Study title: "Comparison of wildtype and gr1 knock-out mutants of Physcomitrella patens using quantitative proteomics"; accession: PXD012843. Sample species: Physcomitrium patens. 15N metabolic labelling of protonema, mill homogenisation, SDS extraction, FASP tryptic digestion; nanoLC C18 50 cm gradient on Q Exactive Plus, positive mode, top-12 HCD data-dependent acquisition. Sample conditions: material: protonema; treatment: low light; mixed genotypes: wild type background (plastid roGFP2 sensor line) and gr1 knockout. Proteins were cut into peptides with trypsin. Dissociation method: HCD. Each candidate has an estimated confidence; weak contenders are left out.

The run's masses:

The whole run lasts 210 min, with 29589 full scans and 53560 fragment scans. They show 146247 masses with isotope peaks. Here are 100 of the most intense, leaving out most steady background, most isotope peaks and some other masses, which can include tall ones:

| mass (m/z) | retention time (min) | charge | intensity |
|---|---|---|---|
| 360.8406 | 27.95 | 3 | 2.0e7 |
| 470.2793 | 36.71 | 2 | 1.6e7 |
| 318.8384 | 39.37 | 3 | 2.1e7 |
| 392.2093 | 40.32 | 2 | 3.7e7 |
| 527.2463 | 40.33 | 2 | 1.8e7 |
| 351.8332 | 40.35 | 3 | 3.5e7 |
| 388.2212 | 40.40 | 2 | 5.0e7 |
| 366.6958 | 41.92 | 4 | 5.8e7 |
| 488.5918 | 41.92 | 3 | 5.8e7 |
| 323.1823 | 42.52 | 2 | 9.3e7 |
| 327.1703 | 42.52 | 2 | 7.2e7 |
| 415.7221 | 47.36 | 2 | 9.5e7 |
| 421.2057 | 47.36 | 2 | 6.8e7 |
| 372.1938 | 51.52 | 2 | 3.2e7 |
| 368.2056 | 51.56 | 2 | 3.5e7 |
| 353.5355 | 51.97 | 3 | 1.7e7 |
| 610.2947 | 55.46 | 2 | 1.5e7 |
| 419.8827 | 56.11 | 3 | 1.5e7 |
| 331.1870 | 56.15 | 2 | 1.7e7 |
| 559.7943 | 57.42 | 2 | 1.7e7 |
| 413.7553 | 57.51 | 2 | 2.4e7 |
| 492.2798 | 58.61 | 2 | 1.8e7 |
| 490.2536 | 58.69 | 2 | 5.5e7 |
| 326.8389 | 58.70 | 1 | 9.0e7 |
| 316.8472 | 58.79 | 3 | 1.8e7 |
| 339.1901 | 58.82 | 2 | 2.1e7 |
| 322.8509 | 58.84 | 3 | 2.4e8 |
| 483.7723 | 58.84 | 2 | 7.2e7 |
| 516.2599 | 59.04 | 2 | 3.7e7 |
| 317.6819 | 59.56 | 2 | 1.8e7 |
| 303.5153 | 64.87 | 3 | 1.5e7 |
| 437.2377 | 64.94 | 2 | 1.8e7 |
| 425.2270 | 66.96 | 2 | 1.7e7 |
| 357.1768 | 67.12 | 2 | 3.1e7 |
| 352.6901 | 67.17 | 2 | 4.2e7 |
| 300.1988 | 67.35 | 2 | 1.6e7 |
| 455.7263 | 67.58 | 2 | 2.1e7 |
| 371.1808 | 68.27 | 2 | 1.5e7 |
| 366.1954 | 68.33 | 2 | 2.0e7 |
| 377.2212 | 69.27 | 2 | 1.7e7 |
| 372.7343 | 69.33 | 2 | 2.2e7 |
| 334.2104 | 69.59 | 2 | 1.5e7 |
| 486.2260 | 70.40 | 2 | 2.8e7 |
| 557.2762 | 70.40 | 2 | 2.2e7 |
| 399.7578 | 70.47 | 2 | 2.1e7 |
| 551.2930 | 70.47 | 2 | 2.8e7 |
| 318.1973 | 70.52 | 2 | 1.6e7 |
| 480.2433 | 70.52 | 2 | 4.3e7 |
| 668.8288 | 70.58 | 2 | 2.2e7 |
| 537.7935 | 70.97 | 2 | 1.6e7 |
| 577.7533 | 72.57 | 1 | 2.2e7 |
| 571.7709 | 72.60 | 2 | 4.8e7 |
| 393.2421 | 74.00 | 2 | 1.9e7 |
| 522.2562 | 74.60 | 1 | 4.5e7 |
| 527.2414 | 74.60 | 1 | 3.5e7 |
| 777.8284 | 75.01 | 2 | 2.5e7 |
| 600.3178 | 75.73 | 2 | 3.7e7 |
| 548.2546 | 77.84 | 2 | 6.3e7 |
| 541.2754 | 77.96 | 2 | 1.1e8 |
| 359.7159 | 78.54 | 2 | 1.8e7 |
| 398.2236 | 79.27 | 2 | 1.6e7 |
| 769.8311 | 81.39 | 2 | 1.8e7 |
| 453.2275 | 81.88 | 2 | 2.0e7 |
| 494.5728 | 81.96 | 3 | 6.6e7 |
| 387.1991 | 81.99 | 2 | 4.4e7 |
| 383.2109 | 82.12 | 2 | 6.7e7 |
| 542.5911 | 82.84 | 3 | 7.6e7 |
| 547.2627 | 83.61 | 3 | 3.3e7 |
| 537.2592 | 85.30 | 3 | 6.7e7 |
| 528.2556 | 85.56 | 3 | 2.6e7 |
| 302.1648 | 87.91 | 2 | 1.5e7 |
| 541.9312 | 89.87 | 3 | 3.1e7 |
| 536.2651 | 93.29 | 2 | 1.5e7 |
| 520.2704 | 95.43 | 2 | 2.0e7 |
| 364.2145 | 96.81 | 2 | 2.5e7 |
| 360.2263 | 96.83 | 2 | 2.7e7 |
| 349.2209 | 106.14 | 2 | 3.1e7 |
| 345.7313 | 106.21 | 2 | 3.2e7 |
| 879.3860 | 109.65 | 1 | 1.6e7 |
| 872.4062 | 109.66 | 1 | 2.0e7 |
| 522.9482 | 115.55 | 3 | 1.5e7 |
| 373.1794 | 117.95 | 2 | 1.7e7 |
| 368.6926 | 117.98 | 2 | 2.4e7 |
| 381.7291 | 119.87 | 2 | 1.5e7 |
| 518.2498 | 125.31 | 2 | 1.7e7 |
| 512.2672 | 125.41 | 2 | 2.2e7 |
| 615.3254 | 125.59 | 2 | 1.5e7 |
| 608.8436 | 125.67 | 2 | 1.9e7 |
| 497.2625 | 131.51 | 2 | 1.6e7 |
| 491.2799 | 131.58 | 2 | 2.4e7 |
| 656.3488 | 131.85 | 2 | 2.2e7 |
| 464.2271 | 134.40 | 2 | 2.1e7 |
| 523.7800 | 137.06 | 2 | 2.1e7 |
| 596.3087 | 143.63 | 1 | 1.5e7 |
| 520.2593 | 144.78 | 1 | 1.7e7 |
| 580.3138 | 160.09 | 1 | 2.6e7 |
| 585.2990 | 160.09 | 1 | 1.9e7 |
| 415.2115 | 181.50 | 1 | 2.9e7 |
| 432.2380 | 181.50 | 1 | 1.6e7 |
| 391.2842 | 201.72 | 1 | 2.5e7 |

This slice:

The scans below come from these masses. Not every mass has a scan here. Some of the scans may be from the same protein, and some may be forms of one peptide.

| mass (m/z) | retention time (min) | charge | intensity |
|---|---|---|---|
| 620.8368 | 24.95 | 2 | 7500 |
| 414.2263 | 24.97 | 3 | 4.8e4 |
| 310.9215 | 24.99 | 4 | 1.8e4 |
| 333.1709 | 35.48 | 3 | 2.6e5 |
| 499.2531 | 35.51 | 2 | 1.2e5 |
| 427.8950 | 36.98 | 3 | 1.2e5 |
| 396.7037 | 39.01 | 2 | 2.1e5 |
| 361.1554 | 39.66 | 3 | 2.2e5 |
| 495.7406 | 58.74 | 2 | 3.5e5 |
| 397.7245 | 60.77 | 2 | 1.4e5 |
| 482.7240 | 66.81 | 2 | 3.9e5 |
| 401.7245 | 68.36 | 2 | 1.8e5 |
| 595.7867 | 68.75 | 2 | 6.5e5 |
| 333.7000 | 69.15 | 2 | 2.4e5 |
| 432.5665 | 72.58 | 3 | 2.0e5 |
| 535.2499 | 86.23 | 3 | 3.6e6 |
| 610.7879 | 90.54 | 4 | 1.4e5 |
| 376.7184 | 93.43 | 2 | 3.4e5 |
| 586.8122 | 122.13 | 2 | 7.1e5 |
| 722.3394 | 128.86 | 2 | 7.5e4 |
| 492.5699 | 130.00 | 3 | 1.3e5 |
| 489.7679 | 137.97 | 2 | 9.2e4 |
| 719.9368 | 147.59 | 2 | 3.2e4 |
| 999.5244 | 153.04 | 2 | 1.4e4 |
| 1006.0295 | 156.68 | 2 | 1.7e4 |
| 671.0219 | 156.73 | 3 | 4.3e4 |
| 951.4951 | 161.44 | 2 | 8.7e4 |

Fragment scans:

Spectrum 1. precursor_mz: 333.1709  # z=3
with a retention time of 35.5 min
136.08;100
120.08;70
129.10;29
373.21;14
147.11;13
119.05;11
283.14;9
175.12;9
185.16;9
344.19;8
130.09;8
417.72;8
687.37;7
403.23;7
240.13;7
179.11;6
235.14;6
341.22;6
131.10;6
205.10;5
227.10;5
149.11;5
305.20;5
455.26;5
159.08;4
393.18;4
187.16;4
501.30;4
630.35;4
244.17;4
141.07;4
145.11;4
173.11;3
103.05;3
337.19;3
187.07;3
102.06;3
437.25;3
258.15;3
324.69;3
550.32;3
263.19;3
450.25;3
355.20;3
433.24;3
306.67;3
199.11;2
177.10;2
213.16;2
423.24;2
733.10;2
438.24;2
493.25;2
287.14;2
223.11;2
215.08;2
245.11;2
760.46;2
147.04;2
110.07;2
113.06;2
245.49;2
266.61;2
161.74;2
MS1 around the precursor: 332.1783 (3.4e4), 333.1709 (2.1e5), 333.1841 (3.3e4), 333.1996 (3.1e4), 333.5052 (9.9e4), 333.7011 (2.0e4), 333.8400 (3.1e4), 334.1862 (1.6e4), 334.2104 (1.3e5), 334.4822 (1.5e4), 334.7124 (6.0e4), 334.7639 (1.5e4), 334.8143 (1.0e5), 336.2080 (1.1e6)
Peaks accounted for: 102.06 E immonium | 120.08 F immonium | 129.10 y1-H2O | 130.09 y1-NH3 | 136.08 Y immonium | 147.11 y1 | 159.08 internal GE-CO | 177.10 internal FG-CO | 187.07 internal GE | 199.11 internal PE-CO | 205.10 internal FG | 227.10 internal PE | 258.15 y2-H2O | 283.14 a2 | 306.67 y5-H2O²⁺ | 344.19 y6²⁺ | 355.20 y3-H2O | 373.21 y3 | 417.72 y7²⁺ | 501.30 y4 | 630.35 y5 | 687.37 y6
Hits:
#1 YFGEKPEK (confidence 99%)
From: Uncharacterized protein (LOC112291540, A9TKY9)

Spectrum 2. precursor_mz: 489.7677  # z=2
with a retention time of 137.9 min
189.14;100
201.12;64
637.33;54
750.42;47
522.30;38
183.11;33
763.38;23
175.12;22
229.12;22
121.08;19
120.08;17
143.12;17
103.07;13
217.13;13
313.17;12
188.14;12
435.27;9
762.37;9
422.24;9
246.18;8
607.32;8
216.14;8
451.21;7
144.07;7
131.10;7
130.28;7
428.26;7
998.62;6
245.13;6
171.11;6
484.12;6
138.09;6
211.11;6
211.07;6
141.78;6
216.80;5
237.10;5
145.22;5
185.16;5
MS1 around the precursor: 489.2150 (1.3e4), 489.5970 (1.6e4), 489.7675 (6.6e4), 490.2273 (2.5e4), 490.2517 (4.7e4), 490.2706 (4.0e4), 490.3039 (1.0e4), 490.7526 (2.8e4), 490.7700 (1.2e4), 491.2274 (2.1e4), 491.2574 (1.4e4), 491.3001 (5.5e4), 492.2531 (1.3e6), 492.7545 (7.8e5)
Peaks accounted for: 120.08 F immonium | 175.12 y1 | 201.12 a2 | 211.11 b2-H2O | 229.12 b2 | 435.27 y3 | 522.30 y4 | 637.33 y5 | 750.42 y6
Hits:
#1 EVLDSFLR (confidence 99%)
From: Geranylgeranyl diphosphate reductase, chloroplastic (LOC112295439, A9U1T8)

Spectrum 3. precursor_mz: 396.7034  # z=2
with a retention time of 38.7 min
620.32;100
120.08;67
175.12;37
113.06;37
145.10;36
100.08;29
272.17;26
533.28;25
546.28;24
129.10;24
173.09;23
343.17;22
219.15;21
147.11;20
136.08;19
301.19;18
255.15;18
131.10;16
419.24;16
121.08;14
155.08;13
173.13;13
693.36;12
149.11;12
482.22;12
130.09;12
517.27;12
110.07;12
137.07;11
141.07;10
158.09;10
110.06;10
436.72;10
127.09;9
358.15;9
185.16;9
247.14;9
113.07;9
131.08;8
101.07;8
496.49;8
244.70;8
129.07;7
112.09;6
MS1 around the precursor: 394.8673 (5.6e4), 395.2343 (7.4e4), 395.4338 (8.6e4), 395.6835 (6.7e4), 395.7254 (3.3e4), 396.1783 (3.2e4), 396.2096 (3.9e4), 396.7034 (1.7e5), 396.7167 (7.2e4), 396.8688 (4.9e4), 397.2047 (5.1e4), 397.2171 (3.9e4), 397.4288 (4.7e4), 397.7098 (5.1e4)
Peaks accounted for: 112.09 R-NH3 immonium | 120.08 F immonium | 145.10 a2 | 155.08 b2-H2O | 158.09 y1-NH3 | 173.09 b2 | 175.12 y1 | 255.15 y2-NH3 | 272.17 y2 | 419.24 y3 | 533.28 y4 | 620.32 y5
Hits:
#1 ATSNFPR (confidence 90%)
From: Pectate lyase superfamily protein domain-containing protein (LOC112286379, A0A2K1K3Y9)

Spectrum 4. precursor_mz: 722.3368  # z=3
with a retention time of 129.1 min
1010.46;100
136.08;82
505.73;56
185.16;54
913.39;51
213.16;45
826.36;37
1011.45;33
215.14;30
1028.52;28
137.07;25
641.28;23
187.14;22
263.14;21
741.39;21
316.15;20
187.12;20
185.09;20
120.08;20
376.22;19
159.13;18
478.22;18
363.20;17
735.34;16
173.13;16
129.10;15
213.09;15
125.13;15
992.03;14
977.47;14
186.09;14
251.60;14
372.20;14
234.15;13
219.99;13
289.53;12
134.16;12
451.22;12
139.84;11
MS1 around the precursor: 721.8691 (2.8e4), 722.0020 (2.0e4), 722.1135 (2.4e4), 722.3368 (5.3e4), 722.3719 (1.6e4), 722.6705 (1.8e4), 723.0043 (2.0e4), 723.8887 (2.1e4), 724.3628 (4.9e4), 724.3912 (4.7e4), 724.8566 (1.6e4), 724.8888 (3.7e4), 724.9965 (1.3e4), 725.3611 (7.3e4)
Peaks accounted for: 136.08 Y immonium | 185.09 internal PS | 185.16 a2 | 186.09 internal NA | 213.09 internal DP | 213.16 b2 | 263.14 internal YV | 316.15 internal VTD | 363.20 y3 | 376.22 b3 | 478.22 y4 | 505.73 y9²⁺ | 641.28 y5 | 826.36 y7 | 913.39 y8 | 1010.46 y9
Hits:
#1 VLYVTDYNADPSGQYDSTR selected as M+1 (confidence 90%)
From: Pectate lyase superfamily protein domain-containing protein (LOC112286379, A0A2K1K3Y9)

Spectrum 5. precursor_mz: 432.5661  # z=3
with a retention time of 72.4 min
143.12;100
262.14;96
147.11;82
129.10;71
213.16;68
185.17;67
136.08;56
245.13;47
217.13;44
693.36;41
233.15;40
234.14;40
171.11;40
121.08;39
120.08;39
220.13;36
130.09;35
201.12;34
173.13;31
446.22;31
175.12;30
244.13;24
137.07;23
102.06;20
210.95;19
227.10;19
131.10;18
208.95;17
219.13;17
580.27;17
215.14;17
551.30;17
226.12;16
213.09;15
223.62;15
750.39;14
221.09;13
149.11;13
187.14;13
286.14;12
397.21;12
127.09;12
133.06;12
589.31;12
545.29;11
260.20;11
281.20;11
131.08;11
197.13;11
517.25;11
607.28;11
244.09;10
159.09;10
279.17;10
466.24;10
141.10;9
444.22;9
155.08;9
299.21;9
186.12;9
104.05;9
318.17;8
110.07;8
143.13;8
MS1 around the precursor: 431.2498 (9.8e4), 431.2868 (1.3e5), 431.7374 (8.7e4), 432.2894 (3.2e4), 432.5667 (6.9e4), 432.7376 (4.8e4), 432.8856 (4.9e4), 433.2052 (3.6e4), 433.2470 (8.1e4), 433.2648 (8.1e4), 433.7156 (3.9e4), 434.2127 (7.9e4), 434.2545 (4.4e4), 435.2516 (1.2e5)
Peaks accounted for: 102.06 E immonium | 129.10 y1-H2O | 130.09 y1-NH3 | 141.10 b3-H2O²⁺ | 147.11 y1 | 186.12 b2 | 223.62 y4²⁺ | 234.14 y2 | 281.20 b3-H2O | 299.21 b3 | 446.22 y4 | 545.29 y5
Hits:
#1 GKLPEPEVPDSK (confidence 99%)
From: Uncharacterized protein (LOC112291540, A9TKY9)

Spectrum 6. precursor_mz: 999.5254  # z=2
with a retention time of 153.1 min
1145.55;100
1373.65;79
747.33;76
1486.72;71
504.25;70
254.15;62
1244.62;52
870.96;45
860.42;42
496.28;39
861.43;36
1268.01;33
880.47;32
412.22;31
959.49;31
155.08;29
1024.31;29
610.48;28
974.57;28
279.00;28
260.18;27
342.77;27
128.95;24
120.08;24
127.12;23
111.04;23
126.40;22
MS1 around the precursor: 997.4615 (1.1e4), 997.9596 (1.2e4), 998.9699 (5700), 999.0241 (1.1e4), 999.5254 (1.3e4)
Peaks accounted for: 155.08 internal PG | 412.22 b5 | 504.25 y5 | 747.33 y8 | 860.42 y9 | 861.43 y18-H2O²⁺ | 959.49 y10 | 1145.55 y12 | 1244.62 y13 | 1373.65 y14
Hits:
#1 VGTPGVLEVDAVIGADGANSR selected as M+1 (confidence 90%)
From: a variant or close relative of Geranylgeranyl diphosphate reductase, chloroplastic (LOC112295439, A9U1T8)

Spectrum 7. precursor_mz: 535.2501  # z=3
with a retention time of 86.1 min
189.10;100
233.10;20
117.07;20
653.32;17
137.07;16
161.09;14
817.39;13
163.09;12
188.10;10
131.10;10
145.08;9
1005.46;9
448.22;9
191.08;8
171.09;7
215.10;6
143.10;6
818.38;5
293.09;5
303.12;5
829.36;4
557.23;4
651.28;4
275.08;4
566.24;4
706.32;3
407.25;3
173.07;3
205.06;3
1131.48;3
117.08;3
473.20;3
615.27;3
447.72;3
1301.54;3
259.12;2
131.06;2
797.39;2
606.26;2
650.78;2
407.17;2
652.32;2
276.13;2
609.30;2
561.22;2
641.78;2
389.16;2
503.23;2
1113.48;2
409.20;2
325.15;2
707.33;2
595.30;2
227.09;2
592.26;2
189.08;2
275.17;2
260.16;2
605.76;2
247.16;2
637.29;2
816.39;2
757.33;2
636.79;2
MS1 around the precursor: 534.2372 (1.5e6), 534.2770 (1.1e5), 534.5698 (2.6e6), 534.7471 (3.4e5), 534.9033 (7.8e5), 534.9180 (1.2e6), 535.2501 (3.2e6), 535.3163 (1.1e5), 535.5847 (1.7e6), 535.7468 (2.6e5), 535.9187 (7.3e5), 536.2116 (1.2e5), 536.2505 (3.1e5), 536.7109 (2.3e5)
Peaks accounted for: 188.10 y5²⁺ | 557.23 b14²⁺ | 605.76 b16-NH3²⁺ | 606.26 b16-NH3²⁺ isotope | 637.29 y18²⁺ | 757.33 y12-NH3 | 1113.48 b14
Hits:
#1 GRDGGGDRGGGGGGGGGGGGK selected as M+2 (confidence 40%)
From: Glycine-rich RNA-binding protein (LOC112294515, A0A2K1J2M9), if the peptide is right

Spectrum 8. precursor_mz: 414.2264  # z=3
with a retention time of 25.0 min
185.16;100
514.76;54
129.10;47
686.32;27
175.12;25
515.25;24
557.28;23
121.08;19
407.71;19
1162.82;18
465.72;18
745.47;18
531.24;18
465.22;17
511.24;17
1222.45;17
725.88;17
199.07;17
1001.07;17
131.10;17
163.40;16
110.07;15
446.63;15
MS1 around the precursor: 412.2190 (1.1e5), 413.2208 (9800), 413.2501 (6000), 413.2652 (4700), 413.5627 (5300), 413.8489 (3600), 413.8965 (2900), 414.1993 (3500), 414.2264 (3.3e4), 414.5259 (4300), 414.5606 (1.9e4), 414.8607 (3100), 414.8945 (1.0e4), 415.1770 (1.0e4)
Peaks accounted for: 110.07 H immonium | 175.12 y1 | 185.16 a2 | 407.71 y7²⁺ | 465.22 y8²⁺ | 465.72 y8²⁺ isotope | 514.76 y9²⁺ | 557.28 y5 | 686.32 y6
Hits:
#1 VIVDKETGHSR (confidence 99%)
From: Glycine-rich RNA-binding protein (LOC112294515, A0A2K1J2M9)

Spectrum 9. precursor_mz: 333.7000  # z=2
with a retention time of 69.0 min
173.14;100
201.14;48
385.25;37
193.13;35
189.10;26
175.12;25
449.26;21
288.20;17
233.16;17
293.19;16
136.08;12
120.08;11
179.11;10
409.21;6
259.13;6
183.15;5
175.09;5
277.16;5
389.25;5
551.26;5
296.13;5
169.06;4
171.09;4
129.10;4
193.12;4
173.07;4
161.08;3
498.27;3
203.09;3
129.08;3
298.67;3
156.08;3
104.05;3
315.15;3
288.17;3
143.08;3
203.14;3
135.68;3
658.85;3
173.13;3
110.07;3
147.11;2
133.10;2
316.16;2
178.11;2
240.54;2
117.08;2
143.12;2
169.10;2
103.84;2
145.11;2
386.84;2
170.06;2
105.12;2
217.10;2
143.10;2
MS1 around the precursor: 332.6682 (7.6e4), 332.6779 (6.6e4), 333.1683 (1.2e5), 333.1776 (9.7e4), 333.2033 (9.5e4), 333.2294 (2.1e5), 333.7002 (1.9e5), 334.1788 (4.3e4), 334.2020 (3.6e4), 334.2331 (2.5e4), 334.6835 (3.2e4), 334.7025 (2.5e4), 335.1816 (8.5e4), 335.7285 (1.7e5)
Peaks accounted for: nothing assigned
Hits: unidentified

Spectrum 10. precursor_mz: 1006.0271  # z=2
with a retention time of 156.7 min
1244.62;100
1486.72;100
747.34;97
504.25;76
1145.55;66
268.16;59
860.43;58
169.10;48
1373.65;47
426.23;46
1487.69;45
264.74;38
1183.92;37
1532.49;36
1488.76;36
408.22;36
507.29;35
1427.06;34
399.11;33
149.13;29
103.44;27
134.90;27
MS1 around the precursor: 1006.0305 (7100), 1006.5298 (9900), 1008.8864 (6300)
Peaks accounted for: 169.10 internal PA | 268.16 internal PAV | 408.22 b5-H2O | 426.23 b5 | 504.25 y5 | 507.29 b6-H2O | 747.34 y8 | 860.43 y9 | 1145.55 y12 | 1244.62 y13 | 1373.65 y14 | 1486.72 y15
Hits:
#1 VGTPAVLEVDAVIGADGANSR (confidence 90%)
From: a variant or close relative of Geranylgeranyl diphosphate reductase, chloroplastic (LOC112295439, A9U1T8)

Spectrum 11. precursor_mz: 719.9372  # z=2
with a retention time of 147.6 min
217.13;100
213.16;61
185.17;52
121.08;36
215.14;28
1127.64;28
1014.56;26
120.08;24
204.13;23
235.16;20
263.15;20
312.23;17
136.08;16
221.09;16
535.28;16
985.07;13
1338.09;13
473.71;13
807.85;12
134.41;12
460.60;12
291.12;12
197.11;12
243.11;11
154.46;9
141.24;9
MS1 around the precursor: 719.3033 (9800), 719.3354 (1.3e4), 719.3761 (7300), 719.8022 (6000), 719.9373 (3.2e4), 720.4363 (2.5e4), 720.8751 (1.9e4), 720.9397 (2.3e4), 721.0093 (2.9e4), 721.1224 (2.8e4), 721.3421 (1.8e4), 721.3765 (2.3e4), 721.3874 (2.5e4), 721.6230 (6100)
Peaks accounted for: 185.17 a2 | 204.13 y2 | 213.16 b2 | 312.23 b3 | 1014.56 y9 | 1127.64 y10
Hits:
#1 LVVLNQQLIDVGK (confidence 90%)
From: magnesium-protoporphyrin IX monomethyl ester (oxidative) cyclase (LOC112288601, A0A2K1JTW3)

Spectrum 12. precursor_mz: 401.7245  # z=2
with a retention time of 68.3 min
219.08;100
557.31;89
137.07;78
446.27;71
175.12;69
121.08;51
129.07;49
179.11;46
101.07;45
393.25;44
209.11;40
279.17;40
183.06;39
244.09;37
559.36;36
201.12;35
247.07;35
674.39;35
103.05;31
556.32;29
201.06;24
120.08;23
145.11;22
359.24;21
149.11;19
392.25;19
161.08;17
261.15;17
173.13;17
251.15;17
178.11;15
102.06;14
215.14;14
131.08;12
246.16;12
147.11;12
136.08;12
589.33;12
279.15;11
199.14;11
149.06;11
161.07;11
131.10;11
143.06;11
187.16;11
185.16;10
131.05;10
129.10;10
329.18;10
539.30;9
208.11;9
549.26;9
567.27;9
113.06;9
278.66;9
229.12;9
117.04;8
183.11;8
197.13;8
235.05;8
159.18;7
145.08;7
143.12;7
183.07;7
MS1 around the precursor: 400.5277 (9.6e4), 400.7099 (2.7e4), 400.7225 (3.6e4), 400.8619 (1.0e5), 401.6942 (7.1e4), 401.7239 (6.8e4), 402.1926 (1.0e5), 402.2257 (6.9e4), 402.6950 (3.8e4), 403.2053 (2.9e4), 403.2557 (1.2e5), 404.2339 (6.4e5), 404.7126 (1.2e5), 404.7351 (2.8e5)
Peaks accounted for: 101.07 a2 | 129.07 b2 | 175.12 y1 | 244.09 b3 | 246.16 y2 | 329.18 y6-NH3²⁺ | 359.24 y3 | 446.27 y4 | 559.36 y5 | 674.39 y6
Hits:
#1 GADLSLAR (confidence 99%)
From: Pentapeptide repeat-containing protein (LOC112288217, A0A2K1JU91)

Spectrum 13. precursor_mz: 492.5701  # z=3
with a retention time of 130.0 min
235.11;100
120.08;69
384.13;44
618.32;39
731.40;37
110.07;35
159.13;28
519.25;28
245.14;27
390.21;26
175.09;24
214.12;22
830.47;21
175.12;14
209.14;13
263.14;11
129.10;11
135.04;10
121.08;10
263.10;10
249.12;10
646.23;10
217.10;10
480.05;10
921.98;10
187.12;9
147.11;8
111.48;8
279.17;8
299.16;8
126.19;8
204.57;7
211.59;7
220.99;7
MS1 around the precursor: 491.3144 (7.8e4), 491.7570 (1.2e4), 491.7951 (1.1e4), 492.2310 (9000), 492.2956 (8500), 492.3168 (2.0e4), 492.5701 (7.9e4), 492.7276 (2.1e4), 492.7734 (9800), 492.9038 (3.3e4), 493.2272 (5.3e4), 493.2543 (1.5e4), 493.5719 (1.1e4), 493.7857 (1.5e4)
Peaks accounted for: 110.07 H immonium | 120.08 F immonium | 175.12 y1 | 235.11 a2 | 263.10 b2 | 384.13 internal DMH | 390.21 y3 | 519.25 y4 | 618.32 y5 | 646.23 b5 | 731.40 y6 | 830.47 y7
Hits:
#1 DFDMHVIVETNR (confidence 99%)
From: magnesium-protoporphyrin IX monomethyl ester (oxidative) cyclase (LOC112288601, A0A2K1JTW3)

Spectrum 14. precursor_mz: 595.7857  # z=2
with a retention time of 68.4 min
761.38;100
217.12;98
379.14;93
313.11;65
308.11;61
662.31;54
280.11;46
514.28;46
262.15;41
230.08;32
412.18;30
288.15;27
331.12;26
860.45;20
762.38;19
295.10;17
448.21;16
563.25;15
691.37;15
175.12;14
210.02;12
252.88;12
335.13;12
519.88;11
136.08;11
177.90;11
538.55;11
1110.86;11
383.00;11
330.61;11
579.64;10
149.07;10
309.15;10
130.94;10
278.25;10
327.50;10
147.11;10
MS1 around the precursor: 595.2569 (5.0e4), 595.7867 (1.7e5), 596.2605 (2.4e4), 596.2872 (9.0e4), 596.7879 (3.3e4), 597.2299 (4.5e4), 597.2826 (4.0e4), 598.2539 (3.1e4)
Peaks accounted for: 175.12 y1 | 230.08 b2 | 262.15 y2 | 313.11 b3-H2O | 331.12 b3 | 412.18 b4-H2O | 448.21 y4 | 563.25 y5 | 662.31 y6 | 761.38 y7 | 860.45 y8
Hits:
#1 DNTVVVDADSR (confidence 99%)
From: Pectate lyase superfamily protein domain-containing protein (LOC112286379, A0A2K1K3Y9)

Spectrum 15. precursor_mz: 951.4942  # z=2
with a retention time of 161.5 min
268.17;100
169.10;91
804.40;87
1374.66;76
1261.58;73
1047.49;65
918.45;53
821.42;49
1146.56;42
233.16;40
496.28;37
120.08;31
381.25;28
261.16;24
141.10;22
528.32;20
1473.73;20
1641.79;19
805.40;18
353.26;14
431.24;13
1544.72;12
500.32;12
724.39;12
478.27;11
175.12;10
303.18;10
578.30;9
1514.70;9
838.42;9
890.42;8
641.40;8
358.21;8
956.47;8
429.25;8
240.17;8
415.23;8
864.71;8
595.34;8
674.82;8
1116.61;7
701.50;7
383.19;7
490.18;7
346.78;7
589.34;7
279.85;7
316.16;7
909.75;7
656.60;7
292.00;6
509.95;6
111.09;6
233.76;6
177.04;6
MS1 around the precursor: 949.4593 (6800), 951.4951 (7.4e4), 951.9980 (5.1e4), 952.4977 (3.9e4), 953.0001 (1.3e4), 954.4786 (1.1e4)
Peaks accounted for: 120.08 F immonium | 141.10 internal PA-CO | 169.10 internal PA | 175.12 y1 | 233.16 a2 | 261.16 b2 | 268.17 internal PAV | 303.18 y2 | 316.16 internal FPA | 358.21 b3 | 381.25 internal PAVL | 415.23 internal FPAV | 429.25 b4 | 431.24 y3 | 496.28 internal PAVLD | 500.32 a5 | 528.32 b5 | 578.30 y4 | 641.40 b6 | 804.40 y6 | 821.42 y14²⁺ | 918.45 y7 | 1047.49 y8 | 1146.56 y9 | 1261.58 y10 | 1374.66 y11 | 1473.73 y12
Hits:
#1 IFPAVLDVENPEFQQR (confidence 99%)
From: magnesium-protoporphyrin IX monomethyl ester (oxidative) cyclase (LOC112288601, A0A2K1JTW3)

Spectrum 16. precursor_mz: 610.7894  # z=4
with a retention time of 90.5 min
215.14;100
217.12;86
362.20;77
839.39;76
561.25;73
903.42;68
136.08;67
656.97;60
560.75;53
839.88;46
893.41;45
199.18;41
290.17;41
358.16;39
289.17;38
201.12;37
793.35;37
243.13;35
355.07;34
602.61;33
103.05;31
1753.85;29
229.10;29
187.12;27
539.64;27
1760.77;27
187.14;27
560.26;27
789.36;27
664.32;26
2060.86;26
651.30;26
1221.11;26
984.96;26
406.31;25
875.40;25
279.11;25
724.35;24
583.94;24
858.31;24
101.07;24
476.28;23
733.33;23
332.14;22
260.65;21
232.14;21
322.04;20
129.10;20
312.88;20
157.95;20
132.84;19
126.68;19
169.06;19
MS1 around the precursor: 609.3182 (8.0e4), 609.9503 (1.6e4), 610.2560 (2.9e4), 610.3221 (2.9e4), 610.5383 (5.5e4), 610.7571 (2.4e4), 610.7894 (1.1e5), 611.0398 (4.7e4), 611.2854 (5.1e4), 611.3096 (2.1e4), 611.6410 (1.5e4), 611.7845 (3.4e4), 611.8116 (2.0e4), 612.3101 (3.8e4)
Peaks accounted for: 136.08 Y immonium | 215.14 a2 | 232.14 y2 | 243.13 b2 | 358.16 b3 | 602.61 y17³⁺ | 656.97 y18³⁺ | 724.35 y13²⁺ | 839.39 y15²⁺ | 903.42 y17²⁺ | 984.96 y18²⁺
Hits:
#1 LEDLYGATESGKEEDRVDAEGR selected as M+1 (confidence 90%)
From: Uncharacterized protein (LOC112291540, A9TKY9)

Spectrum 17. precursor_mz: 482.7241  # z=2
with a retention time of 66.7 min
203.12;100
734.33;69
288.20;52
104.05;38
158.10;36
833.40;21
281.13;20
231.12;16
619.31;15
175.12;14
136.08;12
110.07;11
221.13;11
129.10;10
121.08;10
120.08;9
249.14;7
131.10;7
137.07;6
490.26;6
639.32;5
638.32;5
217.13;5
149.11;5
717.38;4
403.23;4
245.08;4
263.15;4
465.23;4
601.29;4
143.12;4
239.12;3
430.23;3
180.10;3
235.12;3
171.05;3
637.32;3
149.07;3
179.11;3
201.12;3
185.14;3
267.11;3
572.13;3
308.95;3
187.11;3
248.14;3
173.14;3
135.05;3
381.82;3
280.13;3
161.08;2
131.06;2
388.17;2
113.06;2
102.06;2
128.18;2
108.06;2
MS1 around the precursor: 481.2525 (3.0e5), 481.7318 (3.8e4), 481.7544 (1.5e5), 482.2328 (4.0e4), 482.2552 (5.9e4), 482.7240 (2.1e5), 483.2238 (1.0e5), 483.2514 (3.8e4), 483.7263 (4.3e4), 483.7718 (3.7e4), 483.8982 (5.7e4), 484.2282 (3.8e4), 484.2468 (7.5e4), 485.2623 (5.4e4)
Peaks accounted for: 102.06 E immonium | 104.05 M immonium | 175.12 y1 | 203.12 a2 | 231.12 b2 | 245.08 internal DE | 288.20 y2 | 403.23 y3 | 490.26 y4 | 601.29 y5-H2O | 619.31 y5 | 734.33 y6 | 833.40 y7
Hits:
#1 MVDESDLR (confidence 99%)
From: a variant or close relative of Geranylgeranyl diphosphate reductase, chloroplastic (LOC112295439, A9U1T8)

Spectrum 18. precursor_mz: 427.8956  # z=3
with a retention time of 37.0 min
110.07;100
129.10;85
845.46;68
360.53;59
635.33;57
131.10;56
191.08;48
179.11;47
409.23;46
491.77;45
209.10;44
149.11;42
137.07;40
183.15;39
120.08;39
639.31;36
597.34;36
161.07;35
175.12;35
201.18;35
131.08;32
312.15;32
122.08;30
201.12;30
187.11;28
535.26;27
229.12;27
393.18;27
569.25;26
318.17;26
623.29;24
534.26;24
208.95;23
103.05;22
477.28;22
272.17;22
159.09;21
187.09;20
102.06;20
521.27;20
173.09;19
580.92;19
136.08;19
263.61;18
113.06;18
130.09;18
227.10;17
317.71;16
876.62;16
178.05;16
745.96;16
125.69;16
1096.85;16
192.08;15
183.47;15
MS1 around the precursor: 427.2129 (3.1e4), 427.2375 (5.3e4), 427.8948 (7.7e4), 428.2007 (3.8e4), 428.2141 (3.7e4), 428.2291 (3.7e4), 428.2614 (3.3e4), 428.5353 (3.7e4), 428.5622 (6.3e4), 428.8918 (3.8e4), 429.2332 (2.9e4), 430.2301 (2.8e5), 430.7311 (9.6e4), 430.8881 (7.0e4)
Peaks accounted for: 102.06 E immonium | 110.07 H immonium | 175.12 y1 | 201.12 a2 | 229.12 b2 | 272.17 y2 | 318.17 y5²⁺ | 409.23 y3 | 491.77 y8²⁺ | 534.26 b5 | 635.33 y5 | 845.46 y7
Hits:
#1 VEAHPIPEHPR (confidence 99%)
From: Geranylgeranyl diphosphate reductase, chloroplastic (LOC112295439, A9U1T8)

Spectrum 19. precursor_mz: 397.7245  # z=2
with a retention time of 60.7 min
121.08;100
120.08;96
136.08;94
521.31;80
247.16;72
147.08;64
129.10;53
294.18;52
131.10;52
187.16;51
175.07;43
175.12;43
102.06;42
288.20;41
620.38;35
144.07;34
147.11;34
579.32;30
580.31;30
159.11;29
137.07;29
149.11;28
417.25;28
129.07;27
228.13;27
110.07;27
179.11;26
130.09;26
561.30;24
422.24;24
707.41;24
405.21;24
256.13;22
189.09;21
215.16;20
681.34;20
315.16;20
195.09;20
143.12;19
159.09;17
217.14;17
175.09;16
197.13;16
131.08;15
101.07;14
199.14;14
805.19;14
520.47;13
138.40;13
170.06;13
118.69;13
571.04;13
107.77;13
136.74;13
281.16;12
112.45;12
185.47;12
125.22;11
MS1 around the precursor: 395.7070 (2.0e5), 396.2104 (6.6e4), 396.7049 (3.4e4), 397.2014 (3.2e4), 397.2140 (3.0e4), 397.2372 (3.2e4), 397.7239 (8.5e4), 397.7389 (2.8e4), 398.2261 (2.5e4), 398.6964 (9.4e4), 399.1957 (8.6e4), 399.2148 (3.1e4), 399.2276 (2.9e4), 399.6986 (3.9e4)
Peaks accounted for: 101.07 Q immonium | 120.08 F immonium | 129.10 y1-H2O | 130.09 y1-NH3 | 147.08 a2 | 147.11 y1 | 175.07 b2 | 256.13 b3-H2O | 294.18 y2 | 405.21 y3-NH3 | 422.24 y3 | 521.31 y4 | 620.38 y5 | 707.41 y6
Hits:
#1 SSVVQFK (confidence 99%)
From: Tubby C-terminal domain-containing protein (LOC112290010, A9T2I3)

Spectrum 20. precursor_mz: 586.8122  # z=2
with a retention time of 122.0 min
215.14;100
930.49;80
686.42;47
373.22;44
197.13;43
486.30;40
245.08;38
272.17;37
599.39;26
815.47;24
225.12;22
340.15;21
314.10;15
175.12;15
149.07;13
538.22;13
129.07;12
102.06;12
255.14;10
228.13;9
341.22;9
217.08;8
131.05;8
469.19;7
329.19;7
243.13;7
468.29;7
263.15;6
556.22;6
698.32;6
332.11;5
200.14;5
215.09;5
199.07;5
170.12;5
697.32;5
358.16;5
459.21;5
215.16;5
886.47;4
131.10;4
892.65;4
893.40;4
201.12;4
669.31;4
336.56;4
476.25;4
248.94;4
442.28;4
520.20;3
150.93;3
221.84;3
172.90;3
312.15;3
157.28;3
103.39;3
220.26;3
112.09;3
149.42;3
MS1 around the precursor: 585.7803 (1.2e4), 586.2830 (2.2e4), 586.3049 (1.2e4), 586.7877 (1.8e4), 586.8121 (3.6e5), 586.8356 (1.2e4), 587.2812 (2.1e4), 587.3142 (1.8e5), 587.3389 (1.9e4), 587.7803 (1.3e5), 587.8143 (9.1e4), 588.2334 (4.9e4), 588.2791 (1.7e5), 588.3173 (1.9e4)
Peaks accounted for: 102.06 a1 | 112.09 R-NH3 immonium | 175.12 y1 | 199.07 internal ES-H2O | 201.12 internal SL | 215.14 a2 | 217.08 internal ES | 225.12 b2-H2O | 243.13 b2 | 245.08 internal DE | 255.14 y2-NH3 | 272.17 y2 | 314.10 internal DES-H2O | 332.11 internal DES | 340.15 b3-H2O | 358.16 b3 | 373.22 y3 | 468.29 y4-H2O | 469.19 b4-H2O | 486.30 y4 | 556.22 b5-H2O | 599.39 y5 | 669.31 b6-H2O | 686.42 y6 | 815.47 y7 | 930.49 y8
Hits:
#1 EIDESLLTPR (confidence 99%)
From: magnesium-protoporphyrin IX monomethyl ester (oxidative) cyclase (LOC112288601, A0A2K1JTW3)

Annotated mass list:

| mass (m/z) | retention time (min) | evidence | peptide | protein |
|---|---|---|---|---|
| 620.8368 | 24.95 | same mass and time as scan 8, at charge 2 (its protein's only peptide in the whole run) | VIVDKETGHSR | Glycine-rich RNA-binding protein (A0A2K1J2M9) (rests on one peptide) |
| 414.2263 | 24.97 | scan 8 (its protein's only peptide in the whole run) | VIVDKETGHSR | Glycine-rich RNA-binding protein (A0A2K1J2M9) (rests on one peptide) |
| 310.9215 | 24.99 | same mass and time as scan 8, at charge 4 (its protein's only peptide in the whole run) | VIVDKETGHSR | Glycine-rich RNA-binding protein (A0A2K1J2M9) (rests on one peptide) |
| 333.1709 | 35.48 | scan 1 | YFGEKPEK | Uncharacterized protein (A9TKY9) |
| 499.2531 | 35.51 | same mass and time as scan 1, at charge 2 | YFGEKPEK | Uncharacterized protein (A9TKY9) |
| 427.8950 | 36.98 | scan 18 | VEAHPIPEHPR | Geranylgeranyl diphosphate reductase, chloroplastic (A9U1T8) |
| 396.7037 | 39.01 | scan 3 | ATSNFPR | Pectate lyase superfamily protein domain-containing protein (A0A2K1K3Y9) |
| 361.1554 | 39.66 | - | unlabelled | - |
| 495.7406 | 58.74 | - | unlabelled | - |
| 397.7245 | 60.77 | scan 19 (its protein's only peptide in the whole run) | SSVVQFK | Tubby C-terminal domain-containing protein (A9T2I3) (rests on one peptide) |
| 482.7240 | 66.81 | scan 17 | MVDESDLR | a variant or close relative of Geranylgeranyl diphosphate reductase, chloroplastic (A9U1T8) |
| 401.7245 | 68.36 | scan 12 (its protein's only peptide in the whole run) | GADLSLAR | Pentapeptide repeat-containing protein (A0A2K1JU91) (rests on one peptide) |
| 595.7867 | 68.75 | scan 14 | DNTVVVDADSR | Pectate lyase superfamily protein domain-containing protein (A0A2K1K3Y9) |
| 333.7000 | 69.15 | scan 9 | unlabelled | - |
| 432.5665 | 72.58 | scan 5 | GKLPEPEVPDSK | Uncharacterized protein (A9TKY9) |
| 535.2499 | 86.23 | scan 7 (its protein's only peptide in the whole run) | GRDGGGDRGGGGGGGGGGGGK selected as M+2 (only a guess) | Glycine-rich RNA-binding protein (A0A2K1J2M9), if the peptide is right (rests on one peptide) |
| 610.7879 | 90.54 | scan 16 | LEDLYGATESGKEEDRVDAEGR selected as M+1 | Uncharacterized protein (A9TKY9) |
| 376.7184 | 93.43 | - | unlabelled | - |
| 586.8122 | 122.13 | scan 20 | EIDESLLTPR | magnesium-protoporphyrin IX monomethyl ester (oxidative) cyclase (A0A2K1JTW3) |
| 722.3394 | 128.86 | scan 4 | VLYVTDYNADPSGQYDSTR selected as M+1 | Pectate lyase superfamily protein domain-containing protein (A0A2K1K3Y9) |
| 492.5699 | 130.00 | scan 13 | DFDMHVIVETNR | magnesium-protoporphyrin IX monomethyl ester (oxidative) cyclase (A0A2K1JTW3) |
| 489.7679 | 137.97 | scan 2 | EVLDSFLR | Geranylgeranyl diphosphate reductase, chloroplastic (A9U1T8) |
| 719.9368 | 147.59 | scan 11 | LVVLNQQLIDVGK | magnesium-protoporphyrin IX monomethyl ester (oxidative) cyclase (A0A2K1JTW3) |
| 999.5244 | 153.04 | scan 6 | VGTPGVLEVDAVIGADGANSR selected as M+1 | a variant or close relative of Geranylgeranyl diphosphate reductase, chloroplastic (A9U1T8) |
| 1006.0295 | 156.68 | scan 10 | VGTPAVLEVDAVIGADGANSR | a variant or close relative of Geranylgeranyl diphosphate reductase, chloroplastic (A9U1T8) |
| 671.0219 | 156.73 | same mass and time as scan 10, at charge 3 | VGTPAVLEVDAVIGADGANSR | a variant or close relative of Geranylgeranyl diphosphate reductase, chloroplastic (A9U1T8) |
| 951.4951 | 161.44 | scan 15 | IFPAVLDVENPEFQQR | magnesium-protoporphyrin IX monomethyl ester (oxidative) cyclase (A0A2K1JTW3) |

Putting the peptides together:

- Scans 1, 5 and 16: 3 peptides of Uncharacterized protein (LOC112291540, A9TKY9). These scans cover residues 40-51, 336-343 and 653-674 of its 860 residues.
- Scans 2, 6, 10, 17 and 18: 5 peptides of Geranylgeranyl diphosphate reductase, chloroplastic (LOC112295439, A9U1T8) or of its close relatives.
- Scans 3, 4 and 14: 3 peptides of Pectate lyase superfamily protein domain-containing protein (LOC112286379, A0A2K1K3Y9). These scans cover residues 91-109, 171-177 and 496-506 of its 544 residues.
- Scans 11, 13, 15 and 20: 4 peptides of magnesium-protoporphyrin IX monomethyl ester (oxidative) cyclase (LOC112288601, A0A2K1JTW3). These scans cover residues 74-83, 328-339, 344-359 and 363-375 of its 423 residues.